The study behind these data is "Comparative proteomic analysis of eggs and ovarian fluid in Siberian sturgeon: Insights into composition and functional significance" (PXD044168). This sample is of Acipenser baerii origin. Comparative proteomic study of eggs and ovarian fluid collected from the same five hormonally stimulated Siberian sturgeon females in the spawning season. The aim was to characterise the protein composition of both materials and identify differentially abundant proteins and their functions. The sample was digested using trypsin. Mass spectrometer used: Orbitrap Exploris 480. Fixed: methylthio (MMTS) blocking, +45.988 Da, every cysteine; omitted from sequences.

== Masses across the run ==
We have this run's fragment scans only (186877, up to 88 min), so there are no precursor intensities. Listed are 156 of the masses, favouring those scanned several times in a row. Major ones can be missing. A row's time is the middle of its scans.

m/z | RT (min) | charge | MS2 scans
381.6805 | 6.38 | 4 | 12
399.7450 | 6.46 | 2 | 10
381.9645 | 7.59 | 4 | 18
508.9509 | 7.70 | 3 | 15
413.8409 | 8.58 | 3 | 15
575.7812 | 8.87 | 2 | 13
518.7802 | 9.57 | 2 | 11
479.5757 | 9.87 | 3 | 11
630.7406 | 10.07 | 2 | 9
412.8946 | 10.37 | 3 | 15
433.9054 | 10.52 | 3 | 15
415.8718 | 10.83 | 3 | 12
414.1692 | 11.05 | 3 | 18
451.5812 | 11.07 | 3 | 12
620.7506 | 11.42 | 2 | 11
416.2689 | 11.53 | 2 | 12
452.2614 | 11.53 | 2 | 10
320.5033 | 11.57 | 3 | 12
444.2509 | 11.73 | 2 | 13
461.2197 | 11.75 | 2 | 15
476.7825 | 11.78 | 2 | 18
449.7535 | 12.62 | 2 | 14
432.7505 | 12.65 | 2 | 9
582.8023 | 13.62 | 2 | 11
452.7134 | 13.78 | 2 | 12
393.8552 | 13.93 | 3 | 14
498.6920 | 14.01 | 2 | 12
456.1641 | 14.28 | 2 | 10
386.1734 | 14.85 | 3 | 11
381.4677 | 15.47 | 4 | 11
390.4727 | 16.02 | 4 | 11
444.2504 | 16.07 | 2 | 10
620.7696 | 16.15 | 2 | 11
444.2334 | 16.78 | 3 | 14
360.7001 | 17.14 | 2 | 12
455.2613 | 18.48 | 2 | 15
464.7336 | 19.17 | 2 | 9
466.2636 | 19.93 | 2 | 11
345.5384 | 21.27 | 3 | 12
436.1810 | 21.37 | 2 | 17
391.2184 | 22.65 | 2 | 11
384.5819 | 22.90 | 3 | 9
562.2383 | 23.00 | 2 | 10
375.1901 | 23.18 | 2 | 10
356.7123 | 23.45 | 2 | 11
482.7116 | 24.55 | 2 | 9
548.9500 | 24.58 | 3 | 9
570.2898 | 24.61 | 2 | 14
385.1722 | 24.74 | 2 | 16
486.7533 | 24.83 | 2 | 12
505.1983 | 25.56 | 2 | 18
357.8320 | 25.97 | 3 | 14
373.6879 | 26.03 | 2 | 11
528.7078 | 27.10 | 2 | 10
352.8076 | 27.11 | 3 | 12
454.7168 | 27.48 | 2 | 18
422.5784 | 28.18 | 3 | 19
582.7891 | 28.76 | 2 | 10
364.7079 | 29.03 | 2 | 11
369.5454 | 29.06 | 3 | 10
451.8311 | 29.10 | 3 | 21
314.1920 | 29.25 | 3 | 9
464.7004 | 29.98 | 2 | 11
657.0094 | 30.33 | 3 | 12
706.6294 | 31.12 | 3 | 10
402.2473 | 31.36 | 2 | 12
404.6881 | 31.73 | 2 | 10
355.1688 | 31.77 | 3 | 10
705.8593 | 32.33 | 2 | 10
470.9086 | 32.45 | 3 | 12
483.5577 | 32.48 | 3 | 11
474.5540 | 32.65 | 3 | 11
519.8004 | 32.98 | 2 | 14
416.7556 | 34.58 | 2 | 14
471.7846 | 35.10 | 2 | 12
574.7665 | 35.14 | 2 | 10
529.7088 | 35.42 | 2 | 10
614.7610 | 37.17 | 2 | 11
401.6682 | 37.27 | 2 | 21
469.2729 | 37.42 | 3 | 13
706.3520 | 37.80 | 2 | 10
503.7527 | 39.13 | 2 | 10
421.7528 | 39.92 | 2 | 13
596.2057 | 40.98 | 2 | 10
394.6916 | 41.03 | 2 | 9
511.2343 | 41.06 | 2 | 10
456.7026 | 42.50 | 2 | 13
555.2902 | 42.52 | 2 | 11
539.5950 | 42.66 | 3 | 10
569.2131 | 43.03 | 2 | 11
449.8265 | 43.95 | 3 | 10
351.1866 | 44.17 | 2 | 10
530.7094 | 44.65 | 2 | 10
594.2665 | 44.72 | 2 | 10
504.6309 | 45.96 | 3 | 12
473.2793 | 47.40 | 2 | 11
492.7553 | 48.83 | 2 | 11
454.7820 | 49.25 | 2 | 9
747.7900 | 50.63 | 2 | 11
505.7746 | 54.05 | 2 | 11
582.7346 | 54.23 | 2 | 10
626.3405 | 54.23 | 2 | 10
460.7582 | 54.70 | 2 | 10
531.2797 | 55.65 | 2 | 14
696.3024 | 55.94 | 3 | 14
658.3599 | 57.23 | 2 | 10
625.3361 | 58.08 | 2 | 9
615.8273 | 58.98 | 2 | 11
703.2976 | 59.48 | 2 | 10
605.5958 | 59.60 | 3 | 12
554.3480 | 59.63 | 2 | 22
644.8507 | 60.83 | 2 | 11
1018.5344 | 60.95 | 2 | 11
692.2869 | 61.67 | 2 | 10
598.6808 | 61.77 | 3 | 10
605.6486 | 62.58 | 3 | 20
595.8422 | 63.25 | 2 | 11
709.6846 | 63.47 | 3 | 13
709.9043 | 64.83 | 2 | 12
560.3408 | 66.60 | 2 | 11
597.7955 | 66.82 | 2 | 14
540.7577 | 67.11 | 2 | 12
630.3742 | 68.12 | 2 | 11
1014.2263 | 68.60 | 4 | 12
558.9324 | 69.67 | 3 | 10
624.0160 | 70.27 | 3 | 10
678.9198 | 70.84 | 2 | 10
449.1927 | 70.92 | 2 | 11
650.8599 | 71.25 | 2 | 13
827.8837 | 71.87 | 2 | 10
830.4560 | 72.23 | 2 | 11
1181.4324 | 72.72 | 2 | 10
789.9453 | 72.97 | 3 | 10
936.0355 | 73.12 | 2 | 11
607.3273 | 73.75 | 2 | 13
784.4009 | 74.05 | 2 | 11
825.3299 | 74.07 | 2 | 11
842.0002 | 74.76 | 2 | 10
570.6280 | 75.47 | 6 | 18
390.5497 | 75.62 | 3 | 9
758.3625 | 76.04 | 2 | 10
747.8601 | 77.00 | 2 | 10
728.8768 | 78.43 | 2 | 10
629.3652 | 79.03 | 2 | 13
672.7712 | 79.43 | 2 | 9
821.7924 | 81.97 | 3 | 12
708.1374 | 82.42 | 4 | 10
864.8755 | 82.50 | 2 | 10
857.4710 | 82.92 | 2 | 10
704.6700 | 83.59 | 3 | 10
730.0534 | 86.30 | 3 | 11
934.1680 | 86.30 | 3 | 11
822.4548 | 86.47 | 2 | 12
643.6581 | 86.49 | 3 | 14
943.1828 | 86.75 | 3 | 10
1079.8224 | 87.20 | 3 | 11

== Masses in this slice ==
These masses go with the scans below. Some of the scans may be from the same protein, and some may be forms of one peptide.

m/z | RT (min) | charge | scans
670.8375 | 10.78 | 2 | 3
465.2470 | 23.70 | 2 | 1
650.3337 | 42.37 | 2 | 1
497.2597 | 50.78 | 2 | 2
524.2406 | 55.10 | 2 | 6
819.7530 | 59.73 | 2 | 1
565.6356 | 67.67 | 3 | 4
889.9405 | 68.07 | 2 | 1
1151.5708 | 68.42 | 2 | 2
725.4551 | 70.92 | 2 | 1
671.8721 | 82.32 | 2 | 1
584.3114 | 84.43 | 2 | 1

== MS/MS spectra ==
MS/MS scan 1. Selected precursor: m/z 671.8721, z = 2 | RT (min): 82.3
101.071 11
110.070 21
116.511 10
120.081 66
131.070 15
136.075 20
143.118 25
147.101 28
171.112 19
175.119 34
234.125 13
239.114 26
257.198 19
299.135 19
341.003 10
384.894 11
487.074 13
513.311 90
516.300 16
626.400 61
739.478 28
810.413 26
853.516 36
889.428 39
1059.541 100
Annotation:
| m/z | ion |
|---|---|
| 175.12 | y1 |
| 513.31 | y4 |
| 626.40 | y5 |
| 739.48 | y6 |
| 853.52 | y7 |
| 1059.54 | y9 |
| 171.11 | b2 |
| 143.12 | a2 |
| 101.07 | imm(Q) |
Candidate: GLLGCNILPLQR
Estimated confidence: 99%
Other contenders: n/a
Source protein: 26S proteasome non-ATPase regulatory subunit 9 (PSMD9, A0AAD8CT96, Acipenser oxyrinchus)

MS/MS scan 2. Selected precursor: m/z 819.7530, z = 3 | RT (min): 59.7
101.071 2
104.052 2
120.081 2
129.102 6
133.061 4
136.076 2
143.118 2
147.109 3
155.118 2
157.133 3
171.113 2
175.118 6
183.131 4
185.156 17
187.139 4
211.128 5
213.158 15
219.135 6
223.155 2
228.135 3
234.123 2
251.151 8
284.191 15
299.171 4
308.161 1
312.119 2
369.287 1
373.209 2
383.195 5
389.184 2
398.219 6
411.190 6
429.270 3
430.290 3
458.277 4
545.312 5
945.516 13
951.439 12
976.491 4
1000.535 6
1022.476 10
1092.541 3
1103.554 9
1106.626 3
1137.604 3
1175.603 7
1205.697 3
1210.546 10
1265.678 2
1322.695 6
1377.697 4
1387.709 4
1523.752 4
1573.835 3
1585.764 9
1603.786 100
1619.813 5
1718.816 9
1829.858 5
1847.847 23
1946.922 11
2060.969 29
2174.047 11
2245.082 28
Annotation:
| m/z | ion |
|---|---|
| 175.12 | y1 |
| 430.29 | y3 |
| 545.31 | y4 |
| 1377.70 | y12 |
| 1603.79 | y14 |
| 1718.82 | y15 |
| 1847.85 | y16 |
| 1946.92 | y17 |
| 2060.97 | y18 |
| 2174.05 | y19 |
| 2245.08 | y20 |
| 213.16 | b2 |
| 1103.55 | y9-H2O |
| 1175.60 | y10-NH3 |
| 1585.76 | y14-H2O |
| 1829.86 | y16-H2O |
| 1022.48 | y18-NH3^2 |
| 228.14 | internal-IN |
| 299.17 | internal-AIN |
| 120.08 | imm(F) |
Candidate: VIAINVEDPEANAFNSIDDVRR
Estimated confidence: 99%
Other contenders: n/a
Source protein: GTP-binding protein SAR1a (EOD39_4870, A0A444UGJ2, Acipenser ruthenus)

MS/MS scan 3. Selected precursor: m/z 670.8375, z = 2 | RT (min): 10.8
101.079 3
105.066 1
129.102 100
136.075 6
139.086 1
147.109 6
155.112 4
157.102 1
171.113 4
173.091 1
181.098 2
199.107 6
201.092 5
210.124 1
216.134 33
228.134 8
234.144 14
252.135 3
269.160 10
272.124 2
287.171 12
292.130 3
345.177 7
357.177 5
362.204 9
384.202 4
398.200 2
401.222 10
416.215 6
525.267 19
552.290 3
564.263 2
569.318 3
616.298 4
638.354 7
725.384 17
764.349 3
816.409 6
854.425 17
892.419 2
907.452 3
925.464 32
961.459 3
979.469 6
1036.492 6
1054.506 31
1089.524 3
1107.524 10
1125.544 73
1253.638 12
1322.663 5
Annotation:
| m/z | ion |
|---|---|
| 234.14 | y2 |
| 362.20 | y3 |
| 525.27 | y4 |
| 638.35 | y5 |
| 725.38 | y6 |
| 854.43 | y7 |
| 925.46 | y8 |
| 1054.51 | y9 |
| 1125.54 | y10 |
| 1253.64 | y11 |
| 216.13 | b2 |
| 287.17 | b3 |
| 416.22 | b4 |
| 616.30 | b6 |
| 816.41 | b8 |
| 979.47 | b9 |
| 1107.52 | b10 |
| 129.10 | y1-H2O |
| 345.18 | y3-NH3 |
| 907.45 | y8-H2O |
| 1036.49 | y9-H2O |
| 199.11 | b2-NH3 |
| 269.16 | b3-H2O |
| 398.20 | b4-H2O |
| 961.46 | b9-H2O |
| 1089.52 | b10-H2O |
| 272.12 | internal-AEA |
| 292.13 | internal-YQ |
| 136.08 | imm(Y) |
Candidate: SKAEAESLYQSK
Estimated confidence: 99%
Other contenders: n/a
Source protein: Keratin, type II cytoskeletal 1 (KRT1, P04264, Homo sapiens) (or a close relative), a common contaminant

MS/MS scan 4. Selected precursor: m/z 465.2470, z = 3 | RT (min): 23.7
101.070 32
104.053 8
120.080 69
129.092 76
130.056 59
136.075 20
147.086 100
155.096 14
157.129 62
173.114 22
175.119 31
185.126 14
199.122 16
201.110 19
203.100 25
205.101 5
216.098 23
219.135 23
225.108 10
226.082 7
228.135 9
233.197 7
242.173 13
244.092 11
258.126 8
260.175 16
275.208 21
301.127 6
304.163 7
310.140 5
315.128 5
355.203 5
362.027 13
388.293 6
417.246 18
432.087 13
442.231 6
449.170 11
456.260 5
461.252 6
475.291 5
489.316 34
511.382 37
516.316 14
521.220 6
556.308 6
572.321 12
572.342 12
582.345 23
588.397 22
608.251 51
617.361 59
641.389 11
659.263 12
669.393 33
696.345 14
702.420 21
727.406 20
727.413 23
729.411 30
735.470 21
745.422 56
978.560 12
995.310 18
Annotation:
| m/z | ion |
|---|---|
| 275.21 | y2 |
| 388.29 | y3 |
| 735.47 | y6 |
| 978.56 | y8 |
| 216.10 | b2 |
| 659.26 | b6 |
| 120.08 | imm(F) |
Candidate: TNAENEFVTIKK
Estimated confidence: 50%
Other contenders: n/a
Source protein: Keratin, type II cytoskeletal 1 (KRT1, P04264, Homo sapiens) (or a close relative), a common contaminant, if the peptide is right

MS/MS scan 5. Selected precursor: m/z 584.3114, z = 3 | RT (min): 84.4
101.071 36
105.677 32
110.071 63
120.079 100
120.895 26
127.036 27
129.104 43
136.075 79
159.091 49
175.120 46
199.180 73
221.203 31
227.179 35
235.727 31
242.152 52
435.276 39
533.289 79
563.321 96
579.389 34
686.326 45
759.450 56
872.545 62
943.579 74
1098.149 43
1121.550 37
Annotation: no ion series assigned
Candidate: unassigned

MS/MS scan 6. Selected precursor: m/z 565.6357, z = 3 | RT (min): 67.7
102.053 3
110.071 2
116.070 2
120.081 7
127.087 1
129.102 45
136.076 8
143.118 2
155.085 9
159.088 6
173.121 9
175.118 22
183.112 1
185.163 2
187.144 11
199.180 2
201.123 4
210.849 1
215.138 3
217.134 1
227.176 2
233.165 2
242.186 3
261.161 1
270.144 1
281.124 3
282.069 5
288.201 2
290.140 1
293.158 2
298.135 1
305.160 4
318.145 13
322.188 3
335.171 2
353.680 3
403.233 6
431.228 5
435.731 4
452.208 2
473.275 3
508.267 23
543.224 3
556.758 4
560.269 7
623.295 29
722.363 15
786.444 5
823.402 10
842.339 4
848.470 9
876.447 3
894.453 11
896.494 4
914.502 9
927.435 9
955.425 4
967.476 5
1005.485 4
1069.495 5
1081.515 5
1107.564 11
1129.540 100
Annotation:
| m/z | ion |
|---|---|
| 175.12 | y1 |
| 322.19 | y2 |
| 508.27 | y3 |
| 623.30 | y4 |
| 722.36 | y5 |
| 894.45 | y7 |
| 242.19 | b2 |
| 305.16 | y2-NH3 |
| 1005.49 | y8-H2O |
| 318.15 | internal-PGY |
| 431.23 | internal-PGYL |
| 560.27 | internal-PGYLE |
| 120.08 | imm(F) |
| 136.08 | imm(Y) |
Candidate: LKPGYLEATVDWFR
Estimated confidence: 99%
Other contenders: n/a
Source protein: GTP-binding protein SAR1a (EOD39_4870, A0A444UGJ2, Acipenser ruthenus)

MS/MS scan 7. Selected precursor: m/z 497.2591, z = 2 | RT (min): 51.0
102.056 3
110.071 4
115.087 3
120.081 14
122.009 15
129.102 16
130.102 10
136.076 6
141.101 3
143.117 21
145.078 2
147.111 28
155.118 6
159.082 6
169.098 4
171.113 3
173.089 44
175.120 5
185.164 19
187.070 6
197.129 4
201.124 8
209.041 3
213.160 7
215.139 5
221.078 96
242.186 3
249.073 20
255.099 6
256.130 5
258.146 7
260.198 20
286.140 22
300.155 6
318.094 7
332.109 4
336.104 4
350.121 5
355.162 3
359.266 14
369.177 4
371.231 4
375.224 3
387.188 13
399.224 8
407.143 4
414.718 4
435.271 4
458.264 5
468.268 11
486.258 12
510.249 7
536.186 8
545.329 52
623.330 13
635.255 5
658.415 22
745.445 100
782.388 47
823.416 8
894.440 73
Annotation:
| m/z | ion |
|---|---|
| 147.11 | y1 |
| 260.20 | y2 |
| 359.27 | y3 |
| 545.33 | y5 |
| 658.42 | y6 |
| 745.45 | y7 |
| 894.44 | y8 |
| 249.07 | b2 |
| 336.10 | b3 |
| 635.26 | b6 |
| 129.10 | y1-H2O |
| 242.19 | y2-H2O |
| 318.09 | b3-H2O |
| 221.08 | a2 |
| 143.12 | internal-IG-CO |
| 171.11 | internal-IG |
| 185.16 | internal-VI-CO |
| 187.07 | internal-GE |
| 201.12 | internal-SI |
| 213.16 | internal-VI |
| 258.15 | internal-SIG |
| 286.14 | internal-GEV |
| 300.16 | internal-IGE |
| 332.11 | internal-CSI-H2O |
| 350.12 | internal-CSI |
| 387.19 | internal-SIGE |
| 399.22 | internal-IGEV |
| 407.14 | internal-CSIG |
| 102.06 | imm(E) |
Candidate: VCSIGEVIK
Estimated confidence: 99%
Other contenders: n/a
Source protein: GTP-binding protein SAR1a (EOD39_4870, A0A444UGJ2, Acipenser ruthenus)

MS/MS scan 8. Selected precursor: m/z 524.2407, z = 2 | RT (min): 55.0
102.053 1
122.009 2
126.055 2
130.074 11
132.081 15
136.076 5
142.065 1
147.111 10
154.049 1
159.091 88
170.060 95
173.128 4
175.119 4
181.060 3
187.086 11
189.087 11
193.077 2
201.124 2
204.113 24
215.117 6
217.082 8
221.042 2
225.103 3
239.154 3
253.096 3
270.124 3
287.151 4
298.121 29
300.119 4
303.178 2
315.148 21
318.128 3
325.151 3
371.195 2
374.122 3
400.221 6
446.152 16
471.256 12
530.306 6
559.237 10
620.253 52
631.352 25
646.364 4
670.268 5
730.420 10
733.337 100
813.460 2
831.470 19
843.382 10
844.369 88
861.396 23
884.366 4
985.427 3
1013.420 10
Annotation:
| m/z | ion |
|---|---|
| 147.11 | y1 |
| 733.34 | y7 |
| 861.40 | y8 |
| 315.15 | b2 |
| 843.38 | y8-H2O |
| 844.37 | y8-NH3 |
| 298.12 | b2-NH3 |
| 287.15 | a2 |
| 189.09 | internal-ST |
| 217.08 | internal-TD |
| 159.09 | imm(W) |
Candidate: WQPEGSTDK
Estimated confidence: 50%
Other contenders: n/a
Source protein: SUMO-interacting motif-containing protein 1 (EOD39_16807, A0A444V4Z3, Acipenser ruthenus), if the peptide is right

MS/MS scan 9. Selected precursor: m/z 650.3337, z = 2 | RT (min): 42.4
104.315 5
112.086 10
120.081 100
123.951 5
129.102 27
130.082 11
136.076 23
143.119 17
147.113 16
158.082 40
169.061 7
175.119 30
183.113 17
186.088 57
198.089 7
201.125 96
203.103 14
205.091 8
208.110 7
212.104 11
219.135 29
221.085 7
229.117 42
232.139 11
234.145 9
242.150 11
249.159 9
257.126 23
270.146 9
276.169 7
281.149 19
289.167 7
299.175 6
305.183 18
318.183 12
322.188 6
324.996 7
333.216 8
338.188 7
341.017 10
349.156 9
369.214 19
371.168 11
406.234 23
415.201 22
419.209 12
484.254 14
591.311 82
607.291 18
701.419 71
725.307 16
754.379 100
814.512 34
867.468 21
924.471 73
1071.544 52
Annotation:
| m/z | ion |
|---|---|
| 147.11 | y1 |
| 305.18 | y3 |
| 406.23 | y4 |
| 591.31 | y6 |
| 754.38 | y7 |
| 867.47 | y8 |
| 924.47 | y9 |
| 1071.54 | y10 |
| 229.12 | b2 |
| 129.10 | y1-H2O |
| 415.20 | b4-H2O |
| 201.13 | a2 |
| 186.09 | internal-GQ |
| 203.10 | internal-TT |
| 318.18 | internal-FGL |
| 120.08 | imm(F) |
| 136.08 | imm(Y) |
Candidate: EVFGLYGQTTGK
Estimated confidence: 99%
Other contenders: n/a
Source protein: a variant or close relative of GTP-binding protein SAR1a (EOD39_4870, A0A444UGJ2, Acipenser ruthenus)

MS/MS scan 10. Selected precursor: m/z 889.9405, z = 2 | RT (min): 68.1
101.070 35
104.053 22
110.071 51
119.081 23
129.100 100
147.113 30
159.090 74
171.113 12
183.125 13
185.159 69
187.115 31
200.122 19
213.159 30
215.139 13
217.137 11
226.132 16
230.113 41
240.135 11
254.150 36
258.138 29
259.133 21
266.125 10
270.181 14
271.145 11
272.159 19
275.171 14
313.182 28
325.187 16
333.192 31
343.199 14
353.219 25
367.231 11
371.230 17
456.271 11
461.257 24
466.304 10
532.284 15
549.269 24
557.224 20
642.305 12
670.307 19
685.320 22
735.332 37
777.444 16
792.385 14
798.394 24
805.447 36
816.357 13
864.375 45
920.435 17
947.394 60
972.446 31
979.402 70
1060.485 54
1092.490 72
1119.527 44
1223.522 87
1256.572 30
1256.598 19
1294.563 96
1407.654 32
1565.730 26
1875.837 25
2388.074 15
Annotation:
| m/z | ion |
|---|---|
| 147.11 | y1 |
| 333.19 | y2 |
| 549.27 | y4 |
| 735.33 | y6 |
| 864.38 | y7 |
| 979.40 | y8 |
| 1092.49 | y9 |
| 1223.52 | y10 |
| 1294.56 | y11 |
| 1407.65 | y12 |
| 1565.73 | y14 |
| 213.16 | b2 |
| 270.18 | b3 |
| 371.23 | b4 |
| 353.22 | b4-H2O |
| 466.30 | b5-H2O |
| 254.15 | internal-LGT-H2O |
| 272.16 | internal-LGT |
| 343.20 | internal-GTLA |
| 104.05 | imm(M) |
| 159.09 | imm(W) |
Candidate: VLGTLAMIDEGETDWK picked at isotope +1
Estimated confidence: 99%
Other contenders: n/a
Source protein: GTP-binding protein SAR1a (EOD39_4870, A0A444UGJ2, Acipenser ruthenus)

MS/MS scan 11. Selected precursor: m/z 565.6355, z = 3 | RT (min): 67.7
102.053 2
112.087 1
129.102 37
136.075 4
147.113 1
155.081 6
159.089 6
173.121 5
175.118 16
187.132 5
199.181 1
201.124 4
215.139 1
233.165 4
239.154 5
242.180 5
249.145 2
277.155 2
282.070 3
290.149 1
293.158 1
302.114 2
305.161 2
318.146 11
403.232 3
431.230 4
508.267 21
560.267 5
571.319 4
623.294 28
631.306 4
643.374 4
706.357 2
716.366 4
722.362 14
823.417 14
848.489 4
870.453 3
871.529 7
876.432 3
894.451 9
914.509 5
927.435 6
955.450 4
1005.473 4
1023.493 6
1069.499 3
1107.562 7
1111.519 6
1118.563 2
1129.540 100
Same precursor as scan 6 and at about the same time. The peaks in common include that scan's y1, y3, y4, y5 and y7.
Annotation:
| m/z | ion |
|---|---|
| 175.12 | y1 |
| 508.27 | y3 |
| 623.29 | y4 |
| 722.36 | y5 |
| 823.42 | y6 |
| 894.45 | y7 |
| 1023.49 | y8 |
| 305.16 | y2-NH3 |
| 876.43 | y7-H2O |
| 1005.47 | y8-H2O |
| 1118.56 | y9-H2O |
| 318.15 | internal-PGY |
| 431.23 | internal-PGYL |
| 631.31 | internal-PGYLEA |
| 112.09 | imm(R-NH3) |
| 136.08 | imm(Y) |
| 159.09 | imm(W) |
Candidate: LKPGYLEATVDWFR
Estimated confidence: 99%
Other contenders: n/a
Source protein: GTP-binding protein SAR1a (EOD39_4870, A0A444UGJ2, Acipenser ruthenus)

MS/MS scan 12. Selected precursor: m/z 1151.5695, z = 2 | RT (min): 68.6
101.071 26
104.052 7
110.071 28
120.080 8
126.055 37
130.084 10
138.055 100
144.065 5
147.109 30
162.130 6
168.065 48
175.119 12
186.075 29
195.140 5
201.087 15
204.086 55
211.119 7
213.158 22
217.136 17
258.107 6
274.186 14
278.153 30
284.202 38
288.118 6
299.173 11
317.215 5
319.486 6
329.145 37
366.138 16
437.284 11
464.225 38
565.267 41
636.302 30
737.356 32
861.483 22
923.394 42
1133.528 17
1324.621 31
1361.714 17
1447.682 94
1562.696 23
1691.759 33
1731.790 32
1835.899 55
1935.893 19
Annotation:
| m/z | ion |
|---|---|
| 175.12 | y1 |
| 274.19 | y2 |
| 1447.68 | y13 |
| 1562.70 | y14 |
| 1691.76 | y15 |
| 213.16 | b2 |
| 284.20 | b3 |
| 1133.53 | y10-NH3 |
| 299.17 | internal-AIN |
| 120.08 | imm(F) |
Candidate: VIAINVEDPEANAFNSIDDVR picked at isotope +1
Estimated confidence: 75%
Other contenders: VIAIN(+0.98)VEDPEANAFNSIDDVR [15%]
Source protein: GTP-binding protein SAR1a (EOD39_4870, A0A444UGJ2, Acipenser ruthenus)

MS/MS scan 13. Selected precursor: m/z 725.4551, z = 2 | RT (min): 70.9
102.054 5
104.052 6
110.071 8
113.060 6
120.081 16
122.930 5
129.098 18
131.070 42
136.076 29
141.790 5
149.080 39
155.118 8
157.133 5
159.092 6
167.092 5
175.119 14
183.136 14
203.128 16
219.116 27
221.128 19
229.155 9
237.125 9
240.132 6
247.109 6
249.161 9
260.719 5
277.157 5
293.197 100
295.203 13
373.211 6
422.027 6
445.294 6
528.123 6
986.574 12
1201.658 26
Annotation: no ion series assigned
Candidate: no peptide assigned

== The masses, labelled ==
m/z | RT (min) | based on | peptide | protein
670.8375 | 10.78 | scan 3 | SKAEAESLYQSK | KRT1 of Homo sapiens (or a close relative), a contaminant
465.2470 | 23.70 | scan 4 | TNAENEFVTIKK (uncertain) | KRT1 of Homo sapiens (or a close relative), a contaminant, if the peptide is right
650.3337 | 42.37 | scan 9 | EVFGLYGQTTGK | a variant or close relative of GTP-binding protein SAR1a (A0A444UGJ2)
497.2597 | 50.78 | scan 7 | VCSIGEVIK | GTP-binding protein SAR1a (A0A444UGJ2)
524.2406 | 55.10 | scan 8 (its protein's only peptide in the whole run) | WQPEGSTDK (uncertain) | SUMO-interacting motif-containing protein 1 (A0A444V4Z3), if the peptide is right (rests on one peptide)
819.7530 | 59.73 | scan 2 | VIAINVEDPEANAFNSIDDVRR | GTP-binding protein SAR1a (A0A444UGJ2)
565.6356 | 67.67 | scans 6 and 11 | LKPGYLEATVDWFR | GTP-binding protein SAR1a (A0A444UGJ2)
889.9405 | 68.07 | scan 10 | VLGTLAMIDEGETDWK picked at isotope +1 | GTP-binding protein SAR1a (A0A444UGJ2)
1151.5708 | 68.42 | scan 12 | VIAINVEDPEANAFNSIDDVR picked at isotope +1 (uncertain) | GTP-binding protein SAR1a (A0A444UGJ2)
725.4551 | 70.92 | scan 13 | unlabelled | -
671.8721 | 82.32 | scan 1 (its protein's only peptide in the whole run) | GLLGCNILPLQR | PSMD9 (rests on one peptide)
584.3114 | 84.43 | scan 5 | unlabelled | -

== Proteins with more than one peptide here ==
- Scans 2, 6, 7, 9, 10, 11 and 12: 6 peptides of GTP-binding protein SAR1a (EOD39_4870, A0A444UGJ2, Acipenser ruthenus) or of its close relatives.